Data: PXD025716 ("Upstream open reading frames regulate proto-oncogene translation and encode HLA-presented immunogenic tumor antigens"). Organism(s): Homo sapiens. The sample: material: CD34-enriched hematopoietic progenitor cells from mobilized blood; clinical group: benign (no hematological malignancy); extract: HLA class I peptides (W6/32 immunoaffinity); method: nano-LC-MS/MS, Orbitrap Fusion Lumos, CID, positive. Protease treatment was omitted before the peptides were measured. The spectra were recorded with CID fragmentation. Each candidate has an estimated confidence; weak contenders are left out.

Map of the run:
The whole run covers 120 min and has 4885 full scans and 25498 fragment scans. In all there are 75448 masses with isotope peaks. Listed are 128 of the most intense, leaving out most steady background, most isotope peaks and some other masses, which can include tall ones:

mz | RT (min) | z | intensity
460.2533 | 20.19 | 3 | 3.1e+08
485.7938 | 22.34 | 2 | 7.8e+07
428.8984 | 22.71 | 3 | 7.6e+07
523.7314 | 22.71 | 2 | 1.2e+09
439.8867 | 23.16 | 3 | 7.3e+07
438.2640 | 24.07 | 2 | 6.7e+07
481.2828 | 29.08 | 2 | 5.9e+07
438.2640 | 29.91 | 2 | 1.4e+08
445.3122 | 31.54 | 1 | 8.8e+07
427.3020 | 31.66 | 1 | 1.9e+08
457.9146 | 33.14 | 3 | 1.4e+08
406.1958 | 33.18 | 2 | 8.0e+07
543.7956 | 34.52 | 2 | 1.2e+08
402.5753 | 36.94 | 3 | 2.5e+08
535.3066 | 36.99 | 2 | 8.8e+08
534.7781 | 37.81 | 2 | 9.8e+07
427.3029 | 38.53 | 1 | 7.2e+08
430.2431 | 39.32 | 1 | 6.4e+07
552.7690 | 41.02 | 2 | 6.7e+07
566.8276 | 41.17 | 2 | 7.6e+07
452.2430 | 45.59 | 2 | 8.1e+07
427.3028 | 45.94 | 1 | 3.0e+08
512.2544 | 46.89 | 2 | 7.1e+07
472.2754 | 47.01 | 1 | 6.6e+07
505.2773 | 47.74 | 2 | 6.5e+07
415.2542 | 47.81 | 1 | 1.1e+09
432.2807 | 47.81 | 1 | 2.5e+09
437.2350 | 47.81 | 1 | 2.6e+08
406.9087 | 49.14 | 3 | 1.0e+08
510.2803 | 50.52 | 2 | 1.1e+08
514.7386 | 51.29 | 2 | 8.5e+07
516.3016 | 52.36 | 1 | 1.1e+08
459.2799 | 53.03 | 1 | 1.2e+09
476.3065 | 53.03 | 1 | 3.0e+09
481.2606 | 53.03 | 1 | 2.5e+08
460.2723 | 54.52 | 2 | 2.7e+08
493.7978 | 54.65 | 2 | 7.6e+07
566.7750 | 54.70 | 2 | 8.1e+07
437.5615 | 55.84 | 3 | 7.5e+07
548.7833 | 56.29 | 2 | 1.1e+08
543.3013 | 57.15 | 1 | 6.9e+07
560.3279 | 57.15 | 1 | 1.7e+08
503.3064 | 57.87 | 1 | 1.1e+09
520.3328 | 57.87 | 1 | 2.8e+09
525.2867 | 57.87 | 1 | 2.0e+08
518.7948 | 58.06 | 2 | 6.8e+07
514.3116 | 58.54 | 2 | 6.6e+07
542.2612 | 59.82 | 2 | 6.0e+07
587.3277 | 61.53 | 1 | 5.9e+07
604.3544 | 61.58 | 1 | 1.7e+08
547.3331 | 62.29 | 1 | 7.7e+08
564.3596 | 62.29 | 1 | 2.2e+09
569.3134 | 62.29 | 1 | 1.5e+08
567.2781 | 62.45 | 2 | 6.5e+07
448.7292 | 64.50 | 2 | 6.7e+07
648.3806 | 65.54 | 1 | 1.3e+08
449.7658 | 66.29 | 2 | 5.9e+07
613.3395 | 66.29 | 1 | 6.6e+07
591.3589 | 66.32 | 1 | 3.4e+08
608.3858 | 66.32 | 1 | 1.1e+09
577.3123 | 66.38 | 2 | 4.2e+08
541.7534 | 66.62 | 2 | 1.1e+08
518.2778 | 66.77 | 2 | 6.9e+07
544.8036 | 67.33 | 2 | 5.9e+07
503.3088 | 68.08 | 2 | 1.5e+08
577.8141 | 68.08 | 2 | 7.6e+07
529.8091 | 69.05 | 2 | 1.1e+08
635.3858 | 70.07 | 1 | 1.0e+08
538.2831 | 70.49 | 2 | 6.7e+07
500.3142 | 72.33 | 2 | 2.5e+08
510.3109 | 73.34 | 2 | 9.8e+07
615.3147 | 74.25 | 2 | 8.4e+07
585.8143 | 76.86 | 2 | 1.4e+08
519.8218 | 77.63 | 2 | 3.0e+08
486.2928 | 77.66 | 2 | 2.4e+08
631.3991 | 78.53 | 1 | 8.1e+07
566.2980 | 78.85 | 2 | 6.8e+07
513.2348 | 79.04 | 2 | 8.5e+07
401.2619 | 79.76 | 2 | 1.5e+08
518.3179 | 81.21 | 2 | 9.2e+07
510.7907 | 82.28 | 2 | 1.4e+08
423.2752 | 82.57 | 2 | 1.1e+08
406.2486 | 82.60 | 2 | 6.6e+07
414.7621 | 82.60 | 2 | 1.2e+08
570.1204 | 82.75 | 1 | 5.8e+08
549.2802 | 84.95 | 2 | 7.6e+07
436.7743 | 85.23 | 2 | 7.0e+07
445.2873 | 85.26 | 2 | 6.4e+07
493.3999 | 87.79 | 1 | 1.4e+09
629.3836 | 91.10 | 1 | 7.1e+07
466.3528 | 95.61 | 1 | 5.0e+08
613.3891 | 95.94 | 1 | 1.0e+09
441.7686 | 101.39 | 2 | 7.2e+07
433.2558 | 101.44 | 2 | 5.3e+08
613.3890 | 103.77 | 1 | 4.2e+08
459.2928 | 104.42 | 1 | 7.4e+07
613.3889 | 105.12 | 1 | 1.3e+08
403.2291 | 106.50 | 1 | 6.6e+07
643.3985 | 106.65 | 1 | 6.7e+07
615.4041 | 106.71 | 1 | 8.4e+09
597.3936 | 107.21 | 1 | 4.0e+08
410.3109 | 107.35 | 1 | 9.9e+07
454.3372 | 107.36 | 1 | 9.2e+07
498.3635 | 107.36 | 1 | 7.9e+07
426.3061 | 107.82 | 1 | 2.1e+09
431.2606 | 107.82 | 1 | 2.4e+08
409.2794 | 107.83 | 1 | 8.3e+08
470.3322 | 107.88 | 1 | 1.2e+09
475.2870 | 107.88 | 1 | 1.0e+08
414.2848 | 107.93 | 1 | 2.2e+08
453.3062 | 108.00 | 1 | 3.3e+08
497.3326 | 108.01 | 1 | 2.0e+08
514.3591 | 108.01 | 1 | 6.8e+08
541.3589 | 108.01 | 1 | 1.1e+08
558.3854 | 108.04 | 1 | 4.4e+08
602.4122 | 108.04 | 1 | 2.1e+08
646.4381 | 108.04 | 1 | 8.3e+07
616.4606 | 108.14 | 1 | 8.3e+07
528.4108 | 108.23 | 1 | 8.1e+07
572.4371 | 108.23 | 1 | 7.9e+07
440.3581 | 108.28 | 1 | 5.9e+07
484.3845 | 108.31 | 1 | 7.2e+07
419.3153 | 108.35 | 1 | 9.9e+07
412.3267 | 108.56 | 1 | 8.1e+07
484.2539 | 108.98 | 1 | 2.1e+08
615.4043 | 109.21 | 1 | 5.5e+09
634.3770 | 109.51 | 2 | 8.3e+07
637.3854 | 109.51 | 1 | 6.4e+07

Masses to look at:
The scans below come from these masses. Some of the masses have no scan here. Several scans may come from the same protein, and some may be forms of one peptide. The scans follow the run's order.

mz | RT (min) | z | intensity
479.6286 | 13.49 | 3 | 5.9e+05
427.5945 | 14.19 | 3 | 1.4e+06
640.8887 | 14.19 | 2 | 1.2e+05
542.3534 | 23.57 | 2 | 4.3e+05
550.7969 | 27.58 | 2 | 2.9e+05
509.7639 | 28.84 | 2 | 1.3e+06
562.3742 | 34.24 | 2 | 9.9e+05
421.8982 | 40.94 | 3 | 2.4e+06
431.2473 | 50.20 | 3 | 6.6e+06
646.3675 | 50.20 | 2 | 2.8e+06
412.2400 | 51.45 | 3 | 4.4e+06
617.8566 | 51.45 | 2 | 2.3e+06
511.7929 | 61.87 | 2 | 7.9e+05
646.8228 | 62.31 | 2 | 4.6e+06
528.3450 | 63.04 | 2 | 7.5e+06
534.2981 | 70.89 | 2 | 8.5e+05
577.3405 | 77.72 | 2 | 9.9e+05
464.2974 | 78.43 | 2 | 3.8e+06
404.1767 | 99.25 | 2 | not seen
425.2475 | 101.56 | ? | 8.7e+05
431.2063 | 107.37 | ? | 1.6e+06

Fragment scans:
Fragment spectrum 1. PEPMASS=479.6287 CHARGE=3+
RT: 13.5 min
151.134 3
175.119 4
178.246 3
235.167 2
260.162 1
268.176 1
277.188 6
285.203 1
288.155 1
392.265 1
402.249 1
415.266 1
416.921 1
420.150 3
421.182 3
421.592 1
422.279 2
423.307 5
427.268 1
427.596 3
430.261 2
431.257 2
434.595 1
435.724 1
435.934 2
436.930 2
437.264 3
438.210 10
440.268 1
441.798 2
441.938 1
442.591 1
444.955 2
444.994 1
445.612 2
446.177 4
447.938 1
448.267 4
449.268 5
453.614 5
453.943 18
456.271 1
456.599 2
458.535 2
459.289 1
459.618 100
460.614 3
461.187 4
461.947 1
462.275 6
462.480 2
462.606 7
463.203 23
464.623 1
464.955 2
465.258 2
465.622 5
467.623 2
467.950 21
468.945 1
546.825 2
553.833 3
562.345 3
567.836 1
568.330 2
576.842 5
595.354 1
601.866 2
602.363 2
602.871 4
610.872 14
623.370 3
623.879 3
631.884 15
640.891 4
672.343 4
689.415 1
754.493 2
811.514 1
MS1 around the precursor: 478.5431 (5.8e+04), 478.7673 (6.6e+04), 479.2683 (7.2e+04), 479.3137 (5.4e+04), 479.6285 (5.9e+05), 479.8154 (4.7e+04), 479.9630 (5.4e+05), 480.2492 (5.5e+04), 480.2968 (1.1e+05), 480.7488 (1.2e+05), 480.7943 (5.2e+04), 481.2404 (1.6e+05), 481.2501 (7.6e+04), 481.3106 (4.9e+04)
Explained peaks: 175.12 [y1], 576.84 [y8++], 436.93 [y9+++], 285.20 [b2], 448.27 [b3], 402.25 [b6++], 553.83 [b8++], 631.88 [b9++], 568.33 [y8-NH3++], 268.18 [b2-NH3], 430.26 [b3-H2O], 623.37 [b9-NH3++], 437.26 [y9+++ iso1]
Possible peptides:
  KRYQVKFRRR, probability 0.90
From: Large ribosomal subunit protein uL18 (RPL5, P46777)

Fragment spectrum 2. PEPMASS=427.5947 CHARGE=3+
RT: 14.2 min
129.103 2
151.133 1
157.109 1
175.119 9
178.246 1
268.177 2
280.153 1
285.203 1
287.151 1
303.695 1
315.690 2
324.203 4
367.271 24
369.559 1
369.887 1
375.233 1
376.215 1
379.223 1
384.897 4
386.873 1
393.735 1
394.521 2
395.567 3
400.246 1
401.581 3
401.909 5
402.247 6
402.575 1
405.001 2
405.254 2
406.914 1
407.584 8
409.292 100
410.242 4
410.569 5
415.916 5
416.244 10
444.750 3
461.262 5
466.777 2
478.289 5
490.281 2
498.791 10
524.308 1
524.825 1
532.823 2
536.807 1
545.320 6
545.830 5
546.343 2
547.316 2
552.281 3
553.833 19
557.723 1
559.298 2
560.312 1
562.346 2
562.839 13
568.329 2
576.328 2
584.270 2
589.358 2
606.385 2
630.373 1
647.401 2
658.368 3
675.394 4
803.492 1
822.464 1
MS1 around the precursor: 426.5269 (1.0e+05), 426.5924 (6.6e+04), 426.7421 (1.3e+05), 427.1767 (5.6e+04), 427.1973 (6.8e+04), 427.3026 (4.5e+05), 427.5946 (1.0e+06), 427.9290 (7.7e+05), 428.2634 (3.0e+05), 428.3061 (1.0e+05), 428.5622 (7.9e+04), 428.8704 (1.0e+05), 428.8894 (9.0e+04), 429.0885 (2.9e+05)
Compared with scan 1, this peptide measures about 156.10 Da lighter. The peaks in common include scan 1's b2, b6++, b8++ and y1. Shifted by that mass, divided by the ion's charge: scan 1's y8++ to 498.79 (y7++ here), y9+++ to 384.90 (y8+++ here).
Explained peaks: 175.12 [y1], 478.29 [y3], 606.39 [y4], 303.70 [y4++], 498.79 [y7++], 384.90 [y8+++], 285.20 [b2], 576.33 [b4], 675.39 [b5], 803.49 [b6], 402.25 [b6++], 553.83 [b8++], 157.11 [y1-H2O], 461.26 [y3-NH3], 589.36 [y4-NH3], 490.28 [y7-NH3++], 568.33 [y8-NH3++], 268.18 [b2-NH3], 559.30 [b4-NH3], 280.15 [b4-NH3++], 658.37 [b5-NH3], 393.74 [b6-NH3++], 466.78 [b7-H2O++], 545.32 [b8-NH3++], 647.40 [a5]
Possible peptides:
  KRYQVKFRR, probability 0.99
From: Large ribosomal subunit protein uL18 (RPL5, P46777)

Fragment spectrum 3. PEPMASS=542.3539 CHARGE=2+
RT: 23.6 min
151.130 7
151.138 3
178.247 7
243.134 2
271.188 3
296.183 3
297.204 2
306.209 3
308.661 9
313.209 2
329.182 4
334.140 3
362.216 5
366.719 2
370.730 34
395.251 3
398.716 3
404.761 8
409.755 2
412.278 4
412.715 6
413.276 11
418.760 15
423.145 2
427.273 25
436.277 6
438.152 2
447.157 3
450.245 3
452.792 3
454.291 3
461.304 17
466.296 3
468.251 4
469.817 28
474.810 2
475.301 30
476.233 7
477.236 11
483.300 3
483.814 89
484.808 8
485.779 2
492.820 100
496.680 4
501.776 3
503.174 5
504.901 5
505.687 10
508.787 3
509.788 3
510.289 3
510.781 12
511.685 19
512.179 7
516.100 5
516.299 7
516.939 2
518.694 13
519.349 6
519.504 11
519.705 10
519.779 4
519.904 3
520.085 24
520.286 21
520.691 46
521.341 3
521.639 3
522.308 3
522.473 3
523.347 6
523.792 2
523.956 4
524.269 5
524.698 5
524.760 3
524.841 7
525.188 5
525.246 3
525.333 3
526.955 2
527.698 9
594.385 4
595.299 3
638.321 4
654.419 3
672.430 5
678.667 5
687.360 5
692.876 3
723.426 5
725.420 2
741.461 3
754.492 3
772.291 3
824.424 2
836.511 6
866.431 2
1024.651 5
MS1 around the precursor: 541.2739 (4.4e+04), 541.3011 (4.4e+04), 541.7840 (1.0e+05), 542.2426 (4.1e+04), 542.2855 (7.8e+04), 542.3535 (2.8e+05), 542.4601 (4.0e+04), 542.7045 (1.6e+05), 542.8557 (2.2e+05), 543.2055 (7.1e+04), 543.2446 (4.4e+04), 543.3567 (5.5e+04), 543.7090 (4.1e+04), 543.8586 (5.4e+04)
Explained peaks: 672.43 [y6], 313.21 [b2], 412.28 [b3], 306.21 [b5++], 370.73 [b6++], 427.27 [b7++], 483.81 [b8++], 654.42 [y6-H2O], 296.18 [b2-NH3], 395.25 [b3-NH3], 523.35 [b4-NH3], 594.39 [b5-NH3], 297.20 [b5-H2O++], 723.43 [b6-NH3], 362.22 [b6-NH3++], 836.51 [b7-NH3], 418.76 [b7-NH3++], 474.81 [b8-H2O++], 475.30 [b8-NH3++], 329.18 [int KAE]
Possible peptides:
  RRVKAELLV, probability 0.99
From: Katanin p60 ATPase-containing subunit A1 (KATNA1, O75449)

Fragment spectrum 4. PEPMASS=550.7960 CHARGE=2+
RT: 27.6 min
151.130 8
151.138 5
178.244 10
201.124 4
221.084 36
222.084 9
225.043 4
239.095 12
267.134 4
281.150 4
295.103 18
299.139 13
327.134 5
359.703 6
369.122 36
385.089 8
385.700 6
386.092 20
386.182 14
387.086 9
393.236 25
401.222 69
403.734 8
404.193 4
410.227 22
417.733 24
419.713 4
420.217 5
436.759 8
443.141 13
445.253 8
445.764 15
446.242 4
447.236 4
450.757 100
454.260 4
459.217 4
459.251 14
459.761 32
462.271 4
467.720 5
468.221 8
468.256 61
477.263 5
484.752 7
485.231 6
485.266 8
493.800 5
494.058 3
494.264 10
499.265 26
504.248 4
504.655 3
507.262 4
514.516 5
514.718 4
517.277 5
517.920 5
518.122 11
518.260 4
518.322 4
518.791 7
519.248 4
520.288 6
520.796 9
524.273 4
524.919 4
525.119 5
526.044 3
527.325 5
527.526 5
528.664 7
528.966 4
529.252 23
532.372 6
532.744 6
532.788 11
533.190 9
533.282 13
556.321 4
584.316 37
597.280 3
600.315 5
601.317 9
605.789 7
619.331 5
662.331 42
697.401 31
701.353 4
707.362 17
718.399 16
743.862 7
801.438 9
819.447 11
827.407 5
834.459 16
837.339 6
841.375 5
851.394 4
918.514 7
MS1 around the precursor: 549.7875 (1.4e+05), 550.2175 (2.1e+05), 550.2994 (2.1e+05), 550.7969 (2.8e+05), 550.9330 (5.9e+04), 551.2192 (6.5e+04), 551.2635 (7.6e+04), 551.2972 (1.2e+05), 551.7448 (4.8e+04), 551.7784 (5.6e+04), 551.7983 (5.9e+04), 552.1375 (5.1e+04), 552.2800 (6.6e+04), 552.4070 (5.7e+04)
Explained peaks: 267.13 [y2], 404.19 [y3], 517.28 [y4], 584.32 [b5], 697.40 [b6], 834.46 [b7], 417.73 [b7++], 468.26 [b8++], 386.18 [y3-H2O], 499.27 [y4-H2O], 827.41 [y7-H2O], 459.25 [b8-H2O++], 556.32 [a5]
Possible peptides:
  VRAQELHTF, probability 0.95
From: Ubiquitin-like FUBI-ribosomal protein eS30 fusion protein (FAU, P62861)

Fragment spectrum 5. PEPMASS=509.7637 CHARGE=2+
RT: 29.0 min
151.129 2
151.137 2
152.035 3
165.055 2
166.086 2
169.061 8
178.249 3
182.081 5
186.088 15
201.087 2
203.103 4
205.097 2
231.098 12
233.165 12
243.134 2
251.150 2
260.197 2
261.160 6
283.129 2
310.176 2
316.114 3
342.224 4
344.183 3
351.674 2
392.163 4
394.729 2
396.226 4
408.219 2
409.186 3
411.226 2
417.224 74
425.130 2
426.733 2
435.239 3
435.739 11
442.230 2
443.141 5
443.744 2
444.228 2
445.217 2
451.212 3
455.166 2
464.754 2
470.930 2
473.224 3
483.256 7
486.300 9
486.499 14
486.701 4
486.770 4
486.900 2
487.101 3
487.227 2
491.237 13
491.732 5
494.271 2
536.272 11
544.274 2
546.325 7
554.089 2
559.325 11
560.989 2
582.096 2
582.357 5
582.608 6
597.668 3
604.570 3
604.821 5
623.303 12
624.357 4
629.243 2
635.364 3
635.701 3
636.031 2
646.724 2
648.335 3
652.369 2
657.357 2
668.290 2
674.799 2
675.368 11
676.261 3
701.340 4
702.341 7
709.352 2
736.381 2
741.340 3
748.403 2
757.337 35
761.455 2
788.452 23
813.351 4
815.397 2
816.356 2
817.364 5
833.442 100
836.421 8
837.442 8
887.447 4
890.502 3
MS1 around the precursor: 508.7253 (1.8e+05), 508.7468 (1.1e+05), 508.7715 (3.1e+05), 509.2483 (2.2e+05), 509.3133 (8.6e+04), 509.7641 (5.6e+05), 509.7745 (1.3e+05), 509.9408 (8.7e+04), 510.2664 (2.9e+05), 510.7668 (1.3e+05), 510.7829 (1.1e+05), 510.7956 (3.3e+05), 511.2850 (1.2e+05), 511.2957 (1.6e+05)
Explained peaks: 182.08 [y1], 310.18 [y2], 536.27 [y4], 623.30 [y5], 736.38 [y6], 833.44 [y7], 417.22 [y7++], 186.09 [b2], 396.23 [b4], 483.26 [b5], 709.35 [b7], 837.44 [b8], 408.22 [y7-H2O++], 169.06 [b2-NH3], 442.23 [int SPEK], 652.37 [int PLSPEK]
Possible peptides:
  GQPLSPEKY, probability 0.99
From: Immunoglobulin heavy constant mu (IGHM, P01871)
Looks chimeric with: TEIEGTQKL (2+, m/z 509.77): 231.10 [b2], 260.20 [y2], 344.18 [b3], 473.22 [b4], 546.33 [y5], 675.37 [y6], 788.45 [y7], 887.45 [b8]

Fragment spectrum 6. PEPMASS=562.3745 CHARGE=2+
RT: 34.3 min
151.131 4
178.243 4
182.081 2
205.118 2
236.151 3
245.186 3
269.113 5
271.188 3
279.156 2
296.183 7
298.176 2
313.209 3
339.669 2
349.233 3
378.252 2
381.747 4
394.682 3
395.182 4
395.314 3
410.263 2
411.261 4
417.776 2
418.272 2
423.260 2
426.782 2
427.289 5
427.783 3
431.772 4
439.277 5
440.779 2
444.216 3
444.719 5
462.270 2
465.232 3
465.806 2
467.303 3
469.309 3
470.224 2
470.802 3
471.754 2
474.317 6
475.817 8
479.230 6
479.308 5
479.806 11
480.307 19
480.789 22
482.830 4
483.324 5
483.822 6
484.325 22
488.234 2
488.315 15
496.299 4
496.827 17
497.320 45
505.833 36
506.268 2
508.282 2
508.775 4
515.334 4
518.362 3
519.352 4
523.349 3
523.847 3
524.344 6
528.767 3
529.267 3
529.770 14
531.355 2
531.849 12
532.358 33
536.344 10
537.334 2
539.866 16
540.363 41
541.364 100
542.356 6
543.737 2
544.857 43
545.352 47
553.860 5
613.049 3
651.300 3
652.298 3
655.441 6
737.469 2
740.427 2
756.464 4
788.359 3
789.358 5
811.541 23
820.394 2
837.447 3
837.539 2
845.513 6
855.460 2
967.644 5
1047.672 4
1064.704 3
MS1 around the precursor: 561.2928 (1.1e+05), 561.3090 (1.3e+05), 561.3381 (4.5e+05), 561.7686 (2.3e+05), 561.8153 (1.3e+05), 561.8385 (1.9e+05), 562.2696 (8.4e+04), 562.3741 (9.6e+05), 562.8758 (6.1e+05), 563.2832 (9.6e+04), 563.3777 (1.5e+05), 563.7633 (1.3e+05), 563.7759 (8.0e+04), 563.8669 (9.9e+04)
Explained peaks: 245.19 [y2], 542.36 [y5], 655.44 [y6], 811.54 [y7], 967.64 [y8], 484.33 [y8++], 313.21 [b2], 469.31 [b3], 496.83 [b8++], 427.29 [y4-H2O], 524.34 [y5-H2O], 475.82 [y8-NH3++], 296.18 [b2-NH3], 381.75 [b6-H2O++], 431.77 [b7-NH3++], 488.32 [b8-NH3++], 553.86 [precursor-NH3++]
Possible peptides:
  RRRLPTVLL, probability 0.99
From: U3 small nucleolar ribonucleoprotein protein IMP3 (IMP3, Q9NV31)

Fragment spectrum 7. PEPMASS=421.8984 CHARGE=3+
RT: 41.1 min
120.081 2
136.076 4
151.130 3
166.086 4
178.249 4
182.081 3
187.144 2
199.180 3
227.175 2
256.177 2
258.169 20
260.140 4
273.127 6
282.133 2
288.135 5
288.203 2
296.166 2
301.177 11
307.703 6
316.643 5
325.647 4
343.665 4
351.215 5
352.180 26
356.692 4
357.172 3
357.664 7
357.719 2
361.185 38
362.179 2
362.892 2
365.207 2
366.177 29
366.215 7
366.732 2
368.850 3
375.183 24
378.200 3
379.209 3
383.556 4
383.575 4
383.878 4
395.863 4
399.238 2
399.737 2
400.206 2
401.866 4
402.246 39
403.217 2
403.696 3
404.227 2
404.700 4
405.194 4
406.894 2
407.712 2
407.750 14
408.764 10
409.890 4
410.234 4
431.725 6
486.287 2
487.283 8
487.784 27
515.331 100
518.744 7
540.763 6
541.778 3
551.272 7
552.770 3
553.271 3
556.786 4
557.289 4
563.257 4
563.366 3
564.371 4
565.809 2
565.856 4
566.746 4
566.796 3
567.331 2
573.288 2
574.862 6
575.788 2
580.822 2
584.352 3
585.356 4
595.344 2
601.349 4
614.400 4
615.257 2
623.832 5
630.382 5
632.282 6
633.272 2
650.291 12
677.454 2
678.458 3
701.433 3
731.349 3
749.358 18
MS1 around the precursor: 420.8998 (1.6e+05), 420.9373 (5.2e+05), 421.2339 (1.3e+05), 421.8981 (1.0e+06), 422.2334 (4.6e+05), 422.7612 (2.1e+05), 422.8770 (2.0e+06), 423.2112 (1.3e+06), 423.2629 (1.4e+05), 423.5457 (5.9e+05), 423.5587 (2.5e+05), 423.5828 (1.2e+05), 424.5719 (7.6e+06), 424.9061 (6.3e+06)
Explained peaks: 288.20 [y2], 402.25 [y3], 515.33 [y4], 258.17 [y4++], 614.40 [y5], 307.70 [y5++], 701.43 [y6], 351.22 [y6++], 379.21 [y9+++], 563.26 [b4], 282.13 [b4++], 650.29 [b5], 325.65 [b5++], 749.36 [b6], 375.18 [b6++], 431.73 [b7++], 566.80 [b9++], 273.13 [b4-H2O++], 632.28 [b5-H2O], 316.64 [b5-H2O++], 731.35 [b6-H2O], 366.18 [b6-H2O++], 136.08 [imm. Y]
Possible peptides:
  QRYDSVINRL, probability 0.99
From: Pre-mRNA cleavage complex 2 protein Pcf11 (PCF11, O94913)

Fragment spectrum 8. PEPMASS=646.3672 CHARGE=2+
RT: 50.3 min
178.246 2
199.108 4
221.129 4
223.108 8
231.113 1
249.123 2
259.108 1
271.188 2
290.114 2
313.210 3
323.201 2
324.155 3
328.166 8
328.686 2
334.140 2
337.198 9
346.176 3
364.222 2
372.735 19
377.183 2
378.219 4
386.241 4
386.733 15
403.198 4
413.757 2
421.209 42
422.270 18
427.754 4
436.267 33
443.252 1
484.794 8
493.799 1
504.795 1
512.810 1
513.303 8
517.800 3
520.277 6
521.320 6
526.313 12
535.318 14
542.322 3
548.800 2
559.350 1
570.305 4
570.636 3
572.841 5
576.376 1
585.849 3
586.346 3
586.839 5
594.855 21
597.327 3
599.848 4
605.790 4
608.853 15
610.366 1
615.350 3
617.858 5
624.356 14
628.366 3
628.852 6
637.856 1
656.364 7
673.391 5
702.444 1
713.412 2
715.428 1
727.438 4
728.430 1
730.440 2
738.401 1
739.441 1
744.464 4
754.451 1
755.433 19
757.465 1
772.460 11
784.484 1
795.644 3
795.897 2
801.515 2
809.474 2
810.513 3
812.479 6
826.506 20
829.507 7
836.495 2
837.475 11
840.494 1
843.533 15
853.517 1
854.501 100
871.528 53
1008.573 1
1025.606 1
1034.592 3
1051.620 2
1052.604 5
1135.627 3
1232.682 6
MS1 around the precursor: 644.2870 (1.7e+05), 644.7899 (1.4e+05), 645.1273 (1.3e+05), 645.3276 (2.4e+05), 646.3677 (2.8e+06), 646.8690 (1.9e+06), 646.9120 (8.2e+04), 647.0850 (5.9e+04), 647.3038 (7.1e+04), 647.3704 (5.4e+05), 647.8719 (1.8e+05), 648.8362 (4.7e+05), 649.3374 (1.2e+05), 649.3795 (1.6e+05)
Explained peaks: 223.11 [y2], 324.16 [y3], 421.21 [y4], 520.28 [y5], 1135.63 [y10], 313.21 [b2], 559.35 [b4], 673.39 [b5], 337.20 [b5++], 772.46 [b6], 386.73 [b6++], 871.53 [b7], 436.27 [b7++], 484.79 [b8++], 535.32 [b9++], 608.85 [b10++], 403.20 [y4-H2O], 443.25 [b3-NH3], 542.32 [b4-NH3], 656.36 [b5-NH3], 328.69 [b5-NH3++], 754.45 [b6-H2O], 755.43 [b6-NH3], 378.22 [b6-NH3++], 853.52 [b7-H2O], 854.50 [b7-NH3], 427.75 [b7-NH3++], 1051.62 [b9-H2O], 1052.60 [b9-NH3], 526.31 [b9-H2O++], 599.85 [b10-H2O++], 744.46 [a6], 843.53 [a7], 637.86 [precursor-NH3++], 199.11 [int PT], 221.13 [int TF-CO], 231.11 [int TF-H2O], 249.12 [int TF], 328.17 [int PTF-H2O], 346.18 [int PTF]
Possible peptides:
  RRFVNVVPTFG, probability 0.99
From: Ubiquitin-like FUBI-ribosomal protein eS30 fusion protein (FAU, P62861)

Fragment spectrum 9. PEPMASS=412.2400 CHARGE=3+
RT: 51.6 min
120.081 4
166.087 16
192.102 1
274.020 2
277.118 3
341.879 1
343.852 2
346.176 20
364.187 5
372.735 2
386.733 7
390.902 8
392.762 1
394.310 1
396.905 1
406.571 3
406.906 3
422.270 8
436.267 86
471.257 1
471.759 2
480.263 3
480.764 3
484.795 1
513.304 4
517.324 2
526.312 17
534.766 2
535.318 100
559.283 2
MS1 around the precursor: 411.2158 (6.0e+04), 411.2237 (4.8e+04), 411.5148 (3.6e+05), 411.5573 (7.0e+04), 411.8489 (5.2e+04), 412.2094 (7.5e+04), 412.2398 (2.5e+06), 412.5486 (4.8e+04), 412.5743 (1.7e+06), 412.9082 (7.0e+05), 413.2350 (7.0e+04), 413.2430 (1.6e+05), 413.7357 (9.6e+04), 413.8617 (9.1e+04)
Against scan 8, the neutral mass is about 57.02 Da lighter. Recurring here: scan 8's b6++, b7++, b8++ and b9++. Shifted by that mass: that scan's y2 to 166.09 (y1 here), y4 to 364.19 (y3 here).
Explained peaks: 166.09 [y1], 364.19 [y3], 386.73 [b6++], 436.27 [b7++], 484.80 [b8++], 535.32 [b9++], 346.18 [y3-H2O], 526.31 [b9-H2O++], 120.08 [imm. F]
Possible peptides:
  RRFVNVVPTF, probability 0.90
From: Ubiquitin-like FUBI-ribosomal protein eS30 fusion protein (FAU, P62861)

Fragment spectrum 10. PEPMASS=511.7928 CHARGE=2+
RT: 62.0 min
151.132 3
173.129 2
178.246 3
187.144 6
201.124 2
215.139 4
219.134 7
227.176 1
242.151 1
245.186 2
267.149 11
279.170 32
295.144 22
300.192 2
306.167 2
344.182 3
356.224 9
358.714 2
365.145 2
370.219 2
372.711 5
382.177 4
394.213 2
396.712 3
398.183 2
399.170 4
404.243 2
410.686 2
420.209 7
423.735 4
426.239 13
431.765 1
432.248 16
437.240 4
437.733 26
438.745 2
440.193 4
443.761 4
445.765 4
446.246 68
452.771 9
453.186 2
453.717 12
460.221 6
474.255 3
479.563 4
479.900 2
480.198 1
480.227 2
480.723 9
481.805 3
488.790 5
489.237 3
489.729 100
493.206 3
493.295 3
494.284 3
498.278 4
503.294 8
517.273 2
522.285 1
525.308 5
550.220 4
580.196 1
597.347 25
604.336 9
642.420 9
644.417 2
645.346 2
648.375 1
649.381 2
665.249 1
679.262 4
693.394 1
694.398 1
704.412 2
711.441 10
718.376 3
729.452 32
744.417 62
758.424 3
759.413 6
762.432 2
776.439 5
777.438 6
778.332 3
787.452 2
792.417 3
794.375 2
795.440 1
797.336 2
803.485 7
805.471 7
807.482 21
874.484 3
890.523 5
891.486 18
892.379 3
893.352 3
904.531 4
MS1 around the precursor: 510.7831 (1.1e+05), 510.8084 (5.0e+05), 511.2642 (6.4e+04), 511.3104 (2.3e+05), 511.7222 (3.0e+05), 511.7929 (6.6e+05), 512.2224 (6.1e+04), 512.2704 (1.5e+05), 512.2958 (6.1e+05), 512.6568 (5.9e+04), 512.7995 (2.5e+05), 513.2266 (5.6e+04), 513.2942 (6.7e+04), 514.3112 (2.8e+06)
Explained peaks: 279.17 [y2], 426.24 [y3], 525.31 [y4], 795.44 [y7], 370.22 [b4], 498.28 [b5], 597.35 [b6], 744.42 [b7], 372.71 [b7++], 891.49 [b8], 446.25 [b8++], 437.24 [b8-H2O++], 437.73 [b8-NH3++], 394.21 [int VFF]
Possible peptides:
  ARAAQVFFL, probability 0.99
From: Dual specificity protein phosphatase 1 (DUSP1, P28562)

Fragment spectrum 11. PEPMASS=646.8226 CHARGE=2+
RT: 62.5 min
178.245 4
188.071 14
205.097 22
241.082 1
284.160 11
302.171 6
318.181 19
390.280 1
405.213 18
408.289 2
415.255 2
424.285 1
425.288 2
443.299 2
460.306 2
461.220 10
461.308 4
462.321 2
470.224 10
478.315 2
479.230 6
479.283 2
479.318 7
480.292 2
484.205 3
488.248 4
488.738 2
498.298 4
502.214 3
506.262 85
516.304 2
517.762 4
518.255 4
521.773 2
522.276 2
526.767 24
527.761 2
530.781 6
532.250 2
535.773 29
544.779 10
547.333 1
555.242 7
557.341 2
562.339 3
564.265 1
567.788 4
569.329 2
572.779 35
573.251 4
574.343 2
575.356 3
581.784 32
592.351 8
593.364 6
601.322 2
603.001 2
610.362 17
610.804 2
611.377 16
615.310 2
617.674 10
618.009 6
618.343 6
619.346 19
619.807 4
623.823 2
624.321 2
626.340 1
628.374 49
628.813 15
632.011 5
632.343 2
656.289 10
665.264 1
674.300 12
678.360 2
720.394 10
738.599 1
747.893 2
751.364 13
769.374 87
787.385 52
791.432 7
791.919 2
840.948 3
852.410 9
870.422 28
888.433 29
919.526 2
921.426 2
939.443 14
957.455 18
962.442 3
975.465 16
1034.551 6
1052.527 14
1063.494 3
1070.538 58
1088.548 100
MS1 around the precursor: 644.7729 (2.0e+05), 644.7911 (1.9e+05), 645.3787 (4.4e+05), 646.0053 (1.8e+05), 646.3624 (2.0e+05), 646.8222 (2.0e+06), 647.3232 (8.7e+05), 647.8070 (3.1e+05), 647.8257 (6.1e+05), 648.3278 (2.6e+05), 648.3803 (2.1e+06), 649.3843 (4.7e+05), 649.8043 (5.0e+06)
Explained peaks: 205.10 [y1], 318.18 [y2], 405.21 [y3], 506.26 [y4], 619.35 [y5], 720.39 [y6], 791.43 [y7], 919.53 [y8], 1034.55 [y9], 502.21 [b4], 573.25 [b5], 674.30 [b6], 787.39 [b7], 888.43 [b8], 975.47 [b9], 1088.55 [b10], 544.78 [b10++], 488.25 [y4-H2O], 241.08 [b2-H2O], 484.21 [b4-H2O], 555.24 [b5-H2O], 656.29 [b6-H2O], 769.37 [b7-H2O], 870.42 [b8-H2O], 957.46 [b9-H2O], 479.23 [b9-H2O++], 1070.54 [b10-H2O], 535.77 [b10-H2O++], 284.16 [int ITS-H2O], 302.17 [int ITS], 415.26 [int ITSL]
Possible peptides:
  EEDKATITSLW, probability 0.99
From: Hemoglobin subunit gamma-2 (HBG2, P69892) (or a close relative)

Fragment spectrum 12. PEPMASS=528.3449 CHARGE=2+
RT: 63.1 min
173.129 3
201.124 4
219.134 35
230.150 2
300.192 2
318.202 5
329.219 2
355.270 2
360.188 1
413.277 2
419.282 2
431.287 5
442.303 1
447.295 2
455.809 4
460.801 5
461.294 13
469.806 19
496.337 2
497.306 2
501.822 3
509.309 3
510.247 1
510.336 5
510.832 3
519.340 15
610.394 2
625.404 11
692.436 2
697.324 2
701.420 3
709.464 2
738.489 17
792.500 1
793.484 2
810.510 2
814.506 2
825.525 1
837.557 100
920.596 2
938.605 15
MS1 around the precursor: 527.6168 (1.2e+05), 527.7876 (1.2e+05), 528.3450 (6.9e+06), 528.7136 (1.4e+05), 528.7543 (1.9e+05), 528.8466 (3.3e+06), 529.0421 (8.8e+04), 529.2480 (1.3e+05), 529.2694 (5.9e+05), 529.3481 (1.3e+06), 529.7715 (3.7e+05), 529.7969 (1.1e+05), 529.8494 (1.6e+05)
Explained peaks: 219.13 [y2], 318.20 [y3], 431.29 [y4], 701.42 [y7], 814.51 [y8], 355.27 [b3], 625.40 [b6], 738.49 [b7], 837.56 [b8], 419.28 [b8++], 938.61 [b9], 469.81 [b9++], 201.12 [y2-H2O], 300.19 [y3-H2O], 413.28 [y4-H2O], 509.31 [b5-NH3], 920.60 [b9-H2O], 460.80 [b9-H2O++], 461.29 [b9-NH3++], 519.34 [precursor-H2O++]
Possible peptides:
  KLLGNVLVTV, probability 0.99
From: Hemoglobin subunit gamma-2 (HBG2, P69892) (or a close relative)

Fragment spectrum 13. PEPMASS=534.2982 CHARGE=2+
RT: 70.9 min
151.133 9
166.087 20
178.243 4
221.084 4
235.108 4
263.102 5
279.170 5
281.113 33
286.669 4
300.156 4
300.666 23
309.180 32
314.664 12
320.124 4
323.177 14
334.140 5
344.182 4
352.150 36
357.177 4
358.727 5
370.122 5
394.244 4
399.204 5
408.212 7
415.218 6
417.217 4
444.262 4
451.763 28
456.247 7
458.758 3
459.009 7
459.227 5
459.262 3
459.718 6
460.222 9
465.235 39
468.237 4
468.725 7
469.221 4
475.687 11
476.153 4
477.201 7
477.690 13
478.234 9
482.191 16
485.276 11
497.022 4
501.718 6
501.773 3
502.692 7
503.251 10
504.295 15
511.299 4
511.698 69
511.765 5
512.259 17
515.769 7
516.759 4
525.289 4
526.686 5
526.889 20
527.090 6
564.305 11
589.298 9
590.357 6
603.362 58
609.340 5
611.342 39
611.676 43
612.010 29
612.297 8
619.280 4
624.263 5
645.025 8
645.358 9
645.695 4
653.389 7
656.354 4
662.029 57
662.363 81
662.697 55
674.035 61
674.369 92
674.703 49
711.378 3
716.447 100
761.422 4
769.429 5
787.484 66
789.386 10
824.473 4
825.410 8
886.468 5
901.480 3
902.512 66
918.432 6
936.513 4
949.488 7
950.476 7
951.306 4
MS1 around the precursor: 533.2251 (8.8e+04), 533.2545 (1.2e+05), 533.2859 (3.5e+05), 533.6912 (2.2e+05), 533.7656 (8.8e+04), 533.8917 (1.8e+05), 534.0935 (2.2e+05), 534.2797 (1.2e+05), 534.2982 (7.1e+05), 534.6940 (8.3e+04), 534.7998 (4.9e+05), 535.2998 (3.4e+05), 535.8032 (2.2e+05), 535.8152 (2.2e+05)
Explained peaks: 166.09 [y1], 281.11 [y2], 352.15 [y3], 465.24 [y4], 564.31 [y5], 504.30 [b4], 603.36 [b5], 716.45 [b6], 358.73 [b6++], 787.48 [b7], 394.24 [b7++], 902.51 [b8], 451.76 [b8++], 263.10 [y2-H2O], 334.14 [y3-H2O], 525.29 [precursor-H2O++], 300.16 [int IAD]
Possible peptides:
  SRFIVIADF, probability 0.99
From: Ribose-5-phosphate isomerase (RPIA, P49247)

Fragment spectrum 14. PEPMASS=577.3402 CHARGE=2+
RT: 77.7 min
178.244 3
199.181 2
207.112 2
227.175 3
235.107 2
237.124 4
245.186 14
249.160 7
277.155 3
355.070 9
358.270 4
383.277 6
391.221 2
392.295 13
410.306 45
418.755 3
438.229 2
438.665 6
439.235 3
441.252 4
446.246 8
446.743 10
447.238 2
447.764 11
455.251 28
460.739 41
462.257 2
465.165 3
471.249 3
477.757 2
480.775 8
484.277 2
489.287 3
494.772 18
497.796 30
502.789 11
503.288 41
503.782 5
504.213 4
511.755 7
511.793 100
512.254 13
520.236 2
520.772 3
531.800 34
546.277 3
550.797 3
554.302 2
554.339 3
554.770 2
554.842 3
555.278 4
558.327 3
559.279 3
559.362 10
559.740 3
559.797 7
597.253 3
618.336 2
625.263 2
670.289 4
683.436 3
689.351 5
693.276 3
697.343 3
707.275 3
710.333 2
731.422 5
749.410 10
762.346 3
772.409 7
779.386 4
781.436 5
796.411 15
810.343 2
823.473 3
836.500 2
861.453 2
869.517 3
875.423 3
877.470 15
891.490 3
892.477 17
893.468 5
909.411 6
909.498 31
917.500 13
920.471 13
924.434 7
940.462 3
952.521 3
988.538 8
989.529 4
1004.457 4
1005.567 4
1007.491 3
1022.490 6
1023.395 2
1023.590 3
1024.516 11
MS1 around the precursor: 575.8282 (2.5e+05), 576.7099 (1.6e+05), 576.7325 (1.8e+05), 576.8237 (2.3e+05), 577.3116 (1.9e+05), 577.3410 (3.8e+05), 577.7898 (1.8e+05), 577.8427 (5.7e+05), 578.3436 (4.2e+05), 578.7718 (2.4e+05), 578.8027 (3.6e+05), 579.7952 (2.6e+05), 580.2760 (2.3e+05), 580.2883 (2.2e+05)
Explained peaks: 245.19 [y2], 358.27 [y3], 683.44 [y6], 869.52 [y7], 471.25 [b3], 697.34 [b5], 796.41 [b6], 909.50 [b7], 455.25 [b7++], 511.79 [b8++], 227.18 [y2-H2O], 779.39 [b6-NH3], 891.49 [b7-H2O], 892.48 [b7-NH3], 446.25 [b7-H2O++], 502.79 [b8-H2O++], 512.25 [int WPEV]
Possible peptides:
  QRWPEVLLL, probability 0.99
From: TPR and ankyrin repeat-containing protein 1 (TRANK1, O15050)
Looks chimeric with: VFDVLDGEEM (2+, m/z 577.26): 465.17 [y4], 689.35 [b6], 693.28 [y6], 1004.46 [b9]

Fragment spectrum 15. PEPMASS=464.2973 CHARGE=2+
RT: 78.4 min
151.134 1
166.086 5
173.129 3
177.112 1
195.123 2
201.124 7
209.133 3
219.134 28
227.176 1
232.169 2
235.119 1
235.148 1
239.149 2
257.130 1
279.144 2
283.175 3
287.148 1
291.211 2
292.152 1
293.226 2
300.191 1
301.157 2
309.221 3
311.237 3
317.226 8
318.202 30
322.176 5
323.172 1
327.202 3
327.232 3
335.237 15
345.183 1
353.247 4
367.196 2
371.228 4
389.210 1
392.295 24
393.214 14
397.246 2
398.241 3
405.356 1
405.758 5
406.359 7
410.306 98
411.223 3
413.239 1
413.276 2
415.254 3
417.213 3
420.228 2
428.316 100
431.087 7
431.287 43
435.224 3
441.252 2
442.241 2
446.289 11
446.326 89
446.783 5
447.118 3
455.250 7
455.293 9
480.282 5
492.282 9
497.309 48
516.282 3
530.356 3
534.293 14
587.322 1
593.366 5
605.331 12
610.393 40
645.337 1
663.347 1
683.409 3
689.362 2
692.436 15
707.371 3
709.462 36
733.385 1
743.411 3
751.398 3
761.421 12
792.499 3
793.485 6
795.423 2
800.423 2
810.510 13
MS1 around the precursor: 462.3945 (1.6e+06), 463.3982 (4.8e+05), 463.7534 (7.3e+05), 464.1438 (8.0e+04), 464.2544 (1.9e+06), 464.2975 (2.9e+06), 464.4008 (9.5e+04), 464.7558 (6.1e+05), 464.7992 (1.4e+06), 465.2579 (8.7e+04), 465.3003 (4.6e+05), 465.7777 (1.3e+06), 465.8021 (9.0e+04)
Compared with scan 12, this peptide measures about 128.10 Da lighter. Shared peaks include that scan's y2, y3 and y4. Moved by the same mass: that scan's b3 to 227.18 (b2 here), b6 to 497.31 (b5 here), b7 to 610.39 (b6 here), b8 to 709.46 (b7 here), b9 to 810.51 (b8 here).
Explained peaks: 219.13 [y2], 318.20 [y3], 431.29 [y4], 530.36 [y5], 227.18 [b2], 398.24 [b4], 497.31 [b5], 610.39 [b6], 709.46 [b7], 810.51 [b8], 201.12 [y2-H2O], 300.19 [y3-H2O], 413.28 [y4-H2O], 683.41 [y7-H2O], 480.28 [b5-NH3], 593.37 [b6-NH3], 692.44 [b7-NH3], 792.50 [b8-H2O], 793.49 [b8-NH3], 455.29 [precursor-H2O++], 327.20 [int NVL]
Possible peptides:
  LLGNVLVTV, probability 0.99
From: Hemoglobin subunit gamma-2 (HBG2, P69892) (or a close relative)
Looks chimeric with: AYSIVAGVF (2+, m/z 463.75): 166.09 [y1], 322.18 [y3], 393.21 [y4], 435.22 [b4], 492.28 [y5], 534.29 [b5], 605.33 [b6], 761.42 [b8]

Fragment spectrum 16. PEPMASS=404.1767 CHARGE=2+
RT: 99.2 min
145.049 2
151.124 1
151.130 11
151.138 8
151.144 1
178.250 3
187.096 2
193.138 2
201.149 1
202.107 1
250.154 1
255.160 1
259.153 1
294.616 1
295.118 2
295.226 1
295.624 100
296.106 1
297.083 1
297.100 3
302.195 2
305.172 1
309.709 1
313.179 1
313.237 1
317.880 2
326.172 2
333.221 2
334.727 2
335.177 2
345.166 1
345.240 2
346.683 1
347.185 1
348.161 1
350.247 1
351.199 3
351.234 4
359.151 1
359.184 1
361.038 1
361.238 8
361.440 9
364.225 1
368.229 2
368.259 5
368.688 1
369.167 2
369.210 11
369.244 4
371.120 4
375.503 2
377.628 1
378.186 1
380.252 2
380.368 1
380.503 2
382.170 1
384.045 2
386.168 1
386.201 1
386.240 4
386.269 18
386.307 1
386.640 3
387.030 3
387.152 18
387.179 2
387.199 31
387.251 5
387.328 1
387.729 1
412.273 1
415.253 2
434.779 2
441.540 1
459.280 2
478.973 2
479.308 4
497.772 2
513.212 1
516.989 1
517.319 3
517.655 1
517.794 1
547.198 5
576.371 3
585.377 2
Explained peaks: -
Possible peptides: no peptide assigned

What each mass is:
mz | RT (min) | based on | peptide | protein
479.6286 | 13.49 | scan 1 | KRYQVKFRRR | RPL5
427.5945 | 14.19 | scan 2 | KRYQVKFRR | RPL5
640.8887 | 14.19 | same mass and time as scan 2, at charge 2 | KRYQVKFRR | RPL5
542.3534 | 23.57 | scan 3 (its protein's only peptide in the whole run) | RRVKAELLV | KATNA1 (rests on one peptide)
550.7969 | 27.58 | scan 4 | VRAQELHTF | FAU
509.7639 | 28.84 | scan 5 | GQPLSPEKY | IGHM
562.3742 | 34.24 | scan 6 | RRRLPTVLL | IMP3
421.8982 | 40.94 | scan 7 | QRYDSVINRL | PCF11
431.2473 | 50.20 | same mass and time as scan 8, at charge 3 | RRFVNVVPTFG | FAU
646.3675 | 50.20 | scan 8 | RRFVNVVPTFG | FAU
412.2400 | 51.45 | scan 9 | RRFVNVVPTF | FAU
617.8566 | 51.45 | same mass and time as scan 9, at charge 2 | RRFVNVVPTF | FAU
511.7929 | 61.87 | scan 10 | ARAAQVFFL | DUSP1
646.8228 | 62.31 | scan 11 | EEDKATITSLW | HBG2 (or a close relative)
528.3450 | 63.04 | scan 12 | KLLGNVLVTV | HBG2 (or a close relative)
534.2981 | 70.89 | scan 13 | SRFIVIADF | RPIA
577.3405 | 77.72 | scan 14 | QRWPEVLLL | TRANK1
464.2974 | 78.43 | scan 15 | LLGNVLVTV | HBG2 (or a close relative)
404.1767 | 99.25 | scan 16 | unassigned | -
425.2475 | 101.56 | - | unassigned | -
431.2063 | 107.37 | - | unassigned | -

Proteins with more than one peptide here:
- Scans 1 and 2: 2 peptides of Large ribosomal subunit protein uL18 (RPL5, P46777). These scans cover residues 14-23 of its 297 residues.
- Scans 4, 8 and 9: 3 peptides of Ubiquitin-like FUBI-ribosomal protein eS30 fusion protein (FAU, P62861). These scans cover residues 5-13 and 114-124 of its 133 residues.
- Scans 11, 12 and 15: 3 peptides of Hemoglobin subunit gamma-2 (HBG2, P69892). These scans cover residues 6-16 and 105-114 of its 147 residues. Each could also come from a close relative.